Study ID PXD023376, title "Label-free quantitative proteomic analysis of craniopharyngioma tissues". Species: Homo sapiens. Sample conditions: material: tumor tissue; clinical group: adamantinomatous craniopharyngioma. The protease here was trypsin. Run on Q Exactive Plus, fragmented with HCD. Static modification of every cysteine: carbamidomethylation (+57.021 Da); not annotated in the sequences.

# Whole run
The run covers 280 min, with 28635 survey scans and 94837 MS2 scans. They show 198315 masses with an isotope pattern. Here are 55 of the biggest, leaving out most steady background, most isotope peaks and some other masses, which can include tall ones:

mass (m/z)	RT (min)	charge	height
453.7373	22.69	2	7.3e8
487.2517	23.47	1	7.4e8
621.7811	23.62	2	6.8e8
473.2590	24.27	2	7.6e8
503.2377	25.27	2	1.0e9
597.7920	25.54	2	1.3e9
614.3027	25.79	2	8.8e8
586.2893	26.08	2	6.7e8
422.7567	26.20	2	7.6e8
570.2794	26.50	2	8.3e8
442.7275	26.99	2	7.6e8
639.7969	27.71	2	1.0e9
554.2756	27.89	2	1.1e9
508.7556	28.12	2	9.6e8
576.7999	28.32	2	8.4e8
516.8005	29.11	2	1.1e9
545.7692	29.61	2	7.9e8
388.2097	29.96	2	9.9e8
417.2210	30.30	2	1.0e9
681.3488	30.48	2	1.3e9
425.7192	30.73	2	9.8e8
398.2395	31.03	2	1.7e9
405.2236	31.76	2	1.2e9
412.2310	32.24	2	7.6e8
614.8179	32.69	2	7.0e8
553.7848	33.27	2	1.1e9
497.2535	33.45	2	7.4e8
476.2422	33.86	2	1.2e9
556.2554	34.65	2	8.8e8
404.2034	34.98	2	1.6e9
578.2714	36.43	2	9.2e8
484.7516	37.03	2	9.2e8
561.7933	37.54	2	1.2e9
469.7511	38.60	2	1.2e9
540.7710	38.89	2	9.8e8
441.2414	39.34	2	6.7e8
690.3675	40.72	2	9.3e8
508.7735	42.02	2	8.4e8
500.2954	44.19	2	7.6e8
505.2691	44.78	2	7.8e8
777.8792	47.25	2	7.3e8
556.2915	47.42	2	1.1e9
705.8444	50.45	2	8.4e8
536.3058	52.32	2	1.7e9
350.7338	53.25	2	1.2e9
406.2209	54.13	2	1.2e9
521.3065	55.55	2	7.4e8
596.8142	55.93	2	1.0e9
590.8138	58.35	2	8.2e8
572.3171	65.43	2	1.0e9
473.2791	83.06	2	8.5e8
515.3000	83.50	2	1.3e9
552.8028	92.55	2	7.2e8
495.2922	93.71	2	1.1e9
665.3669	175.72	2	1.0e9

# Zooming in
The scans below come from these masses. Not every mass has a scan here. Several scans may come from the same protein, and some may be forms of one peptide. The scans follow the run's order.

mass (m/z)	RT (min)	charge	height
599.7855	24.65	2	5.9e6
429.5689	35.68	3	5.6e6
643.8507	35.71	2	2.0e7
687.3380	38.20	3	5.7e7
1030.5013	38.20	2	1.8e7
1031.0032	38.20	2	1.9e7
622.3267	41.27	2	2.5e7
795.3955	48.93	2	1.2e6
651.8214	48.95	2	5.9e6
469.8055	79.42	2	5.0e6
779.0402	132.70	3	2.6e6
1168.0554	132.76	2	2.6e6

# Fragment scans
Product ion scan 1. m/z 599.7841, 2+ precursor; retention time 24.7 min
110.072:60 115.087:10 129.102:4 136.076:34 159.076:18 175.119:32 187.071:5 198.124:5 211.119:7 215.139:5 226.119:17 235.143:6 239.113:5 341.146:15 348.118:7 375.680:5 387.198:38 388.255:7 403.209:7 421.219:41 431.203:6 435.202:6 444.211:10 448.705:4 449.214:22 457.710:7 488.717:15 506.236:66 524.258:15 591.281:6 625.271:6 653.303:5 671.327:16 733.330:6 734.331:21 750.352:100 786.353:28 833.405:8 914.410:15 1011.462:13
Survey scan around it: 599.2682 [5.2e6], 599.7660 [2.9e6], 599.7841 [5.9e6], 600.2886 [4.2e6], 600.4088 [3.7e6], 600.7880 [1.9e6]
Best match: (-17.03)-QVTHPNYNSR 90%
Ion assignments: 110.072 is H immonium, 136.076 is Y immonium, 175.119 is y1, 211.119 is int TH-CO, 239.113 is int TH, 375.680 is y6++, 421.219 is a4, 431.203 is b4-H2O, 435.202 is y7-H2O++, 444.211 is y7++, 449.214 is b4, 653.303 is y5, 733.330 is y6-NH3, 750.352 is y6
Probably co-isolated: DAPQDFHPDR, 2+, precursor 599.27. Ions: 187.071 is b2, 387.198 is y3, 524.258 is y4, 671.327 is y5, 786.353 is y6, 914.410 is y7, 1011.462 is y8

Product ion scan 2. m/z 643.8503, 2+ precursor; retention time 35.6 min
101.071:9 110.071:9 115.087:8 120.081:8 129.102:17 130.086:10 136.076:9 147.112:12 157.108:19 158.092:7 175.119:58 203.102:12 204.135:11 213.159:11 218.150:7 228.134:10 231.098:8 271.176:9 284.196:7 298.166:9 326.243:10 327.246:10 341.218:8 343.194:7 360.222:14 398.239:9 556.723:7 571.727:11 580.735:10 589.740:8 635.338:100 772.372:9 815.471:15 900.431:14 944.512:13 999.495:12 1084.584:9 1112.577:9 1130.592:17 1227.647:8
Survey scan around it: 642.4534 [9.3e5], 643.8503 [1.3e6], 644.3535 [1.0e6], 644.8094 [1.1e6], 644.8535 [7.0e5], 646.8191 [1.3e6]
Best match: RWEATQQVLR 99%
Ion assignments: 101.071 is Q immonium, 157.108 is y1-H2O, 158.092 is y1-NH3, 175.119 is y1, 213.159 is int VL, 228.134 is int QV, 271.176 is y2-NH3, 341.218 is int QVL, 635.338 is p-NH3++, 772.372 is b6, 815.471 is y7, 900.431 is b7, 944.512 is y8, 999.495 is b8, 1084.584 is a9, 1112.577 is b9, 1130.592 is y9

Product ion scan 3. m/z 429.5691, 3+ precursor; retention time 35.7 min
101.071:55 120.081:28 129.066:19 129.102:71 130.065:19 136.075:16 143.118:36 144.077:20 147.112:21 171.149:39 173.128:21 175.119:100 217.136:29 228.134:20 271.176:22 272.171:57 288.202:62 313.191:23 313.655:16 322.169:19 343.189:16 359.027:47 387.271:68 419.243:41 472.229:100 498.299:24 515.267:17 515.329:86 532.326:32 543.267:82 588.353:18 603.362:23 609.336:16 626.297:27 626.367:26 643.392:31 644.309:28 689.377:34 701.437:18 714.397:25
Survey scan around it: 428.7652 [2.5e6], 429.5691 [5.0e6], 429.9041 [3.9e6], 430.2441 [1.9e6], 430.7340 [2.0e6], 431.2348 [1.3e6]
Best match: RWEATQQVLR 99%
Ion assignments: 101.071 is Q immonium, 175.119 is y1, 228.134 is int QV, 271.176 is y2-NH3, 288.202 is y2, 313.655 is b5-H2O++, 343.189 is b2, 387.271 is y3, 472.229 is b3, 498.299 is y4-NH3, 515.329 is y4, 543.267 is b4, 626.297 is b5-H2O, 626.367 is y5-NH3, 643.392 is y5, 644.309 is b5

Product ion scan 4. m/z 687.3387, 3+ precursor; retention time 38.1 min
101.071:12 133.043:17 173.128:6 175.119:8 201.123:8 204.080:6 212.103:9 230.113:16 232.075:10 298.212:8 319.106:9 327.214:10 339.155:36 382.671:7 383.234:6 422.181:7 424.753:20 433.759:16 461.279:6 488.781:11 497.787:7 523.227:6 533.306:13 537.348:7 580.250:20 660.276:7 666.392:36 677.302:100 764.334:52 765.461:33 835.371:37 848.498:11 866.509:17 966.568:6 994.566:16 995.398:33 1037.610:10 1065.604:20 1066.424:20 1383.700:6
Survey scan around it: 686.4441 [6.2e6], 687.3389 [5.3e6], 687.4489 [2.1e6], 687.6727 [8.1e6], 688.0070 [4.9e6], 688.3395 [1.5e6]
Best match: AVRPIEVTQACASPGTSCR 99%
Ion assignments: 101.071 is Q immonium, 133.043 is C(cam) immonium, 173.128 is int VT-CO, 175.119 is y1, 201.123 is int VT, 204.080 is int AC-CO, 212.103 is int TQ-H2O, 230.113 is int TQ, 232.075 is int AC, 319.106 is int CAS, 327.214 is b3, 339.155 is y6++, 382.671 is y7++, 383.234 is b7++, 422.181 is y3, 424.753 is b8-H2O++, 433.759 is b8++, 488.781 is b9-H2O++, 497.787 is b9++, 523.227 is y4, 533.306 is b10++, 537.348 is b5, 580.250 is y5, 660.276 is y6-NH3, 666.392 is b6, 677.302 is y6, 764.334 is y7, 765.461 is b7, 835.371 is y8, 848.498 is b8-H2O, 866.509 is b8, 966.568 is a9, 994.566 is b9, 995.398 is y9, 1037.610 is a10, 1065.604 is b10, 1383.700 is b13

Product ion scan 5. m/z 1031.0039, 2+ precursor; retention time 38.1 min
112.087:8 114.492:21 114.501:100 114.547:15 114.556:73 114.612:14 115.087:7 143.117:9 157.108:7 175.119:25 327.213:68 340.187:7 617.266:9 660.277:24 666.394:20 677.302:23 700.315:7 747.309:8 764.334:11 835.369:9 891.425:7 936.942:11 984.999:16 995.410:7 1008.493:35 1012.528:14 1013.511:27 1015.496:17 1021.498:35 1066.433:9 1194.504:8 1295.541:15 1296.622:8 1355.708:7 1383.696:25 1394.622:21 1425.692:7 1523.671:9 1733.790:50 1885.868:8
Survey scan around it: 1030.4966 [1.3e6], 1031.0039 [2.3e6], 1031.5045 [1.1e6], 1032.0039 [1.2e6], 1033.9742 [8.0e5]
Best match: AVRPIEVTQACASPGTSCR at M+1 99%
Ion assignments: 112.087 is R-NH3 immonium, 143.117 is a2, 157.108 is y1-H2O, 175.119 is y1, 327.213 is b3, 340.187 is int PIE, 660.277 is y6-NH3, 666.394 is b6, 677.302 is y6, 747.309 is y7-NH3, 764.334 is y7, 835.369 is y8, 936.942 is y17-NH3++, 995.410 is y9, 1021.498 is p-H2O++, 1066.433 is y10, 1194.504 is y11, 1295.541 is y12, 1355.708 is a13, 1383.696 is b13, 1394.622 is y13, 1523.671 is y14, 1733.790 is y16, 1885.868 is b18

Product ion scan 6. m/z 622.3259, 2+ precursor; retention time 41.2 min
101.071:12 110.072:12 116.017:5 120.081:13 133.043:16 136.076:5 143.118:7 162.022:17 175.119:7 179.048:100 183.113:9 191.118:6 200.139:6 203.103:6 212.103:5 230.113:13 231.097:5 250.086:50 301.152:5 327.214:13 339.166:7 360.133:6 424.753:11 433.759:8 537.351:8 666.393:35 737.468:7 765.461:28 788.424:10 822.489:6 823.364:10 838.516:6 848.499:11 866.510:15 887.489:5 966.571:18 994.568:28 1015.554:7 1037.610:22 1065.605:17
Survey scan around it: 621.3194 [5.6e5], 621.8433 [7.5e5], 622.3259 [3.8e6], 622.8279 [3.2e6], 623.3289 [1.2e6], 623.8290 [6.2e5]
Relative to scan 4, this peptide measures about 816.36 Da lighter. Shared peaks include that scan's b3, b5, b6, b7, b8, b8++, b9 and b10.
Best match: AVRPIEVTQAC 99%
Ion assignments: 101.071 is Q immonium, 133.043 is C(cam) immonium, 143.118 is a2, 179.048 is y1, 212.103 is int TQ-H2O, 230.113 is int TQ, 250.086 is y2, 301.152 is int TQA, 327.214 is b3, 360.133 is y3-H2O, 424.753 is b8-H2O++, 433.759 is b8++, 537.351 is b5, 666.393 is b6, 737.468 is a7, 765.461 is b7, 838.516 is a8, 848.499 is b8-H2O, 866.510 is b8, 966.571 is a9, 994.568 is b9, 1037.610 is a10, 1065.605 is b10

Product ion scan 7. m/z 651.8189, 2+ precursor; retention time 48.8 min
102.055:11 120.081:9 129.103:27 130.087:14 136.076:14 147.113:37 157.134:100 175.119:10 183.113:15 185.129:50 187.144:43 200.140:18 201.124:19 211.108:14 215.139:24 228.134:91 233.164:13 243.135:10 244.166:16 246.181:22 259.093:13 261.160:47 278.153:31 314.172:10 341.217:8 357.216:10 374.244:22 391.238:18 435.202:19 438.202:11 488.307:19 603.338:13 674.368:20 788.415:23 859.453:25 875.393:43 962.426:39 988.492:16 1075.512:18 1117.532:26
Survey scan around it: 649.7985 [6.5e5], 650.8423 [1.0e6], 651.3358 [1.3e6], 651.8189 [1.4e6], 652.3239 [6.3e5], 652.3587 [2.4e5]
Best match: INISPDEVCQK 99%
Ion assignments: 102.055 is E immonium, 129.103 is y1-H2O, 130.087 is y1-NH3, 147.113 is y1, 200.140 is a2, 211.108 is b2-NH3, 228.134 is b2, 341.217 is b3, 435.202 is y3, 438.202 is y7++, 875.393 is y7, 962.426 is y8, 1075.512 is y9

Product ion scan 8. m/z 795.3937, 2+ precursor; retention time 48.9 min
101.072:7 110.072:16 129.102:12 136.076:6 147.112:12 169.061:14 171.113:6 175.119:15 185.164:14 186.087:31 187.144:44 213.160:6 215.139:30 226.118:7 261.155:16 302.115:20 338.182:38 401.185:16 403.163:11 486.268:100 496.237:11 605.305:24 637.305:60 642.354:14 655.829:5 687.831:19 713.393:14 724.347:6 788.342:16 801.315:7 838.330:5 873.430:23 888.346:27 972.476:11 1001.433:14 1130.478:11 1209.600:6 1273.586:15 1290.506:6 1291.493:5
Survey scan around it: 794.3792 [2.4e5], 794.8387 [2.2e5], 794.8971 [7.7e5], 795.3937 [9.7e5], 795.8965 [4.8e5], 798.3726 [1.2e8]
Best match: TITP(+15.99)GMVCAGVPQGGK at M+1 80%; else TITPGM(+15.99)VCAGVPQGGK at M+1 20%
Ion assignments (first sequence): 101.072 is Q immonium, 129.102 is y1-H2O, 147.112 is y1, 186.087 is int QG, 187.144 is a2, 215.139 is b2, 226.118 is int PQ, 261.155 is y3, 302.115 is int P(+15.99)GM, 401.185 is int P(+15.99)GMV, 403.163 is int TP(+15.99)GM, 486.268 is y5, 637.305 is y13++, 642.354 is y7, 687.831 is y14++, 713.393 is y8, 873.430 is y9, 972.476 is y10, 1273.586 is y13

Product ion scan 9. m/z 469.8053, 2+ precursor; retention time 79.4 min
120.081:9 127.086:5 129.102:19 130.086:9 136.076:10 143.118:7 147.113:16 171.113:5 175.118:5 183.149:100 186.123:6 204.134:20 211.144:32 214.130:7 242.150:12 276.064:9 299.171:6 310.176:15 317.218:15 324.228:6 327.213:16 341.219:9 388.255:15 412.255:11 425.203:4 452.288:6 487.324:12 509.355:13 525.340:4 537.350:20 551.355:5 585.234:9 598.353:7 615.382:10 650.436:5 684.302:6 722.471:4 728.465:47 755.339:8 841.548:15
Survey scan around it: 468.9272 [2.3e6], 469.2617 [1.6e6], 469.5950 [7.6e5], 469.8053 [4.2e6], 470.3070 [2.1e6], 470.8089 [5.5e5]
Best match: PILQVALGK 99%
Ion assignments: 129.102 is y1-H2O, 130.086 is y1-NH3, 143.118 is int VA-CO, 147.113 is y1, 171.113 is int VA, 183.149 is a2, 186.123 is y2-H2O, 204.134 is y2, 211.144 is b2, 242.150 is int LQ, 299.171 is int QVA, 317.218 is y3, 324.228 is b3, 341.219 is int LQV, 388.255 is y4, 412.255 is int LQVA, 452.288 is b4, 487.324 is y5, 551.355 is b5, 598.353 is y6-NH3, 615.382 is y6, 728.465 is y7, 841.548 is y8

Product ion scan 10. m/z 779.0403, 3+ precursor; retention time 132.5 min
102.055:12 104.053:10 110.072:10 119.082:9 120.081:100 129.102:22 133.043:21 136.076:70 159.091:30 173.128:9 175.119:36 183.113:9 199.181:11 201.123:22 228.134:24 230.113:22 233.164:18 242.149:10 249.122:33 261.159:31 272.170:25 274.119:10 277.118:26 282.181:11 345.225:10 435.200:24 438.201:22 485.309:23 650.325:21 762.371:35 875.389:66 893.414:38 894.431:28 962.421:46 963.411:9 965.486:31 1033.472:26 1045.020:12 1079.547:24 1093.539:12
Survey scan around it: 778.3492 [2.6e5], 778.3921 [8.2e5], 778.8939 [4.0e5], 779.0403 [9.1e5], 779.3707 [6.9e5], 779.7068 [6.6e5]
Against scan 7, this peptide measures about 1032.48 Da heavier. Shared peaks include scan 7's y3, y7, y7++ and y8.
Best match: YPASLQCVNINISPDEVCQK 60%
Ion assignments: 102.055 is E immonium, 129.102 is y1-H2O, 133.043 is C(cam) immonium, 136.076 is Y immonium, 435.200 is y3, 438.201 is y7++, 875.389 is y7, 893.414 is y15-H2O++, 962.421 is y8, 1033.472 is b9

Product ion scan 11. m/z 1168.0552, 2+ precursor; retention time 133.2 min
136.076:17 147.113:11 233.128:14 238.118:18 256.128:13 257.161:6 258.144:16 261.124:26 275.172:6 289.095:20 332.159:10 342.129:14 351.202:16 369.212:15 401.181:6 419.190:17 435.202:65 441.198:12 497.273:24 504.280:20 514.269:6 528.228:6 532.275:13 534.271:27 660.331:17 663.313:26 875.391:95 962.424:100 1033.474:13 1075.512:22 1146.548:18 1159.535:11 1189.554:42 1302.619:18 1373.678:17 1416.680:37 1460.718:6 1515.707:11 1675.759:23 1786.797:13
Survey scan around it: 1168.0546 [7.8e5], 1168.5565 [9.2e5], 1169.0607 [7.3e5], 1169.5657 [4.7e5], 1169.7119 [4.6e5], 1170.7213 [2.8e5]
Compared with scan 7, the neutral mass is about 1032.47 Da heavier. Recurring here: that scan's y1, y3, y7, y8 and y9. Moved by the same mass: scan 7's b3 to 1373.678 (b12 here).
Best match: YPASLQCVNINISPDEVCQK 99%
Ion assignments: 136.076 is Y immonium, 147.113 is y1, 233.128 is a2, 238.118 is int PAS-H2O, 256.128 is int PAS, 257.161 is y2-H2O, 258.144 is y2-NH3, 261.124 is b2, 275.172 is y2, 289.095 is int QC, 332.159 is b3, 342.129 is int PDE, 369.212 is int PASL, 401.181 is b4-H2O, 419.190 is b4, 435.202 is y3, 441.198 is int PDEV, 497.273 is int PASLQ, 504.280 is a5, 514.269 is b5-H2O, 532.275 is b5, 534.271 is y4, 660.331 is b6, 663.313 is y5, 875.391 is y7, 962.424 is y8, 1033.474 is b9, 1075.512 is y9, 1146.548 is b10, 1159.535 is p-NH3++, 1189.554 is y10, 1302.619 is y11, 1373.678 is b12, 1416.680 is y12, 1460.718 is b13, 1675.759 is y14, 1786.797 is y15-NH3

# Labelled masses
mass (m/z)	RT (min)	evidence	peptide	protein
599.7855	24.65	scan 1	(-17.03)-QVTHPNYNSR	KLK14
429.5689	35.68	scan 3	RWEATQQVLR	KLK14
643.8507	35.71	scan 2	RWEATQQVLR	KLK14
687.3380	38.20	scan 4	AVRPIEVTQACASPGTSCR	KLK14
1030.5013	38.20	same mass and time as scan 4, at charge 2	AVRPIEVTQACASPGTSCR	KLK14
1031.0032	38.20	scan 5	AVRPIEVTQACASPGTSCR at M+1	KLK14
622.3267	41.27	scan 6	AVRPIEVTQAC	KLK14
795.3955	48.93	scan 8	TITP(+15.99)GMVCAGVPQGGK at M+1 (site uncertain)	KLK14
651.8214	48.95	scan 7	INISPDEVCQK	KLK14
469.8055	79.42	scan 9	PILQVALGK	KLK14
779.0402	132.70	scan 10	YPASLQCVNINISPDEVCQK (uncertain)	KLK14, if the peptide is right
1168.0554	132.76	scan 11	YPASLQCVNINISPDEVCQK	KLK14

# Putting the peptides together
- Scans 1, 2, 3, 4, 5, 6, 7, 8, 9 and 11: 8 peptides of Kallikrein-14 (KLK14, Q9P0G3). These scans cover residues 87-95, 100-109, 113-122, 142-160, 174-193 and 198-213 of its 267 residues. Scan 10 may belong here too.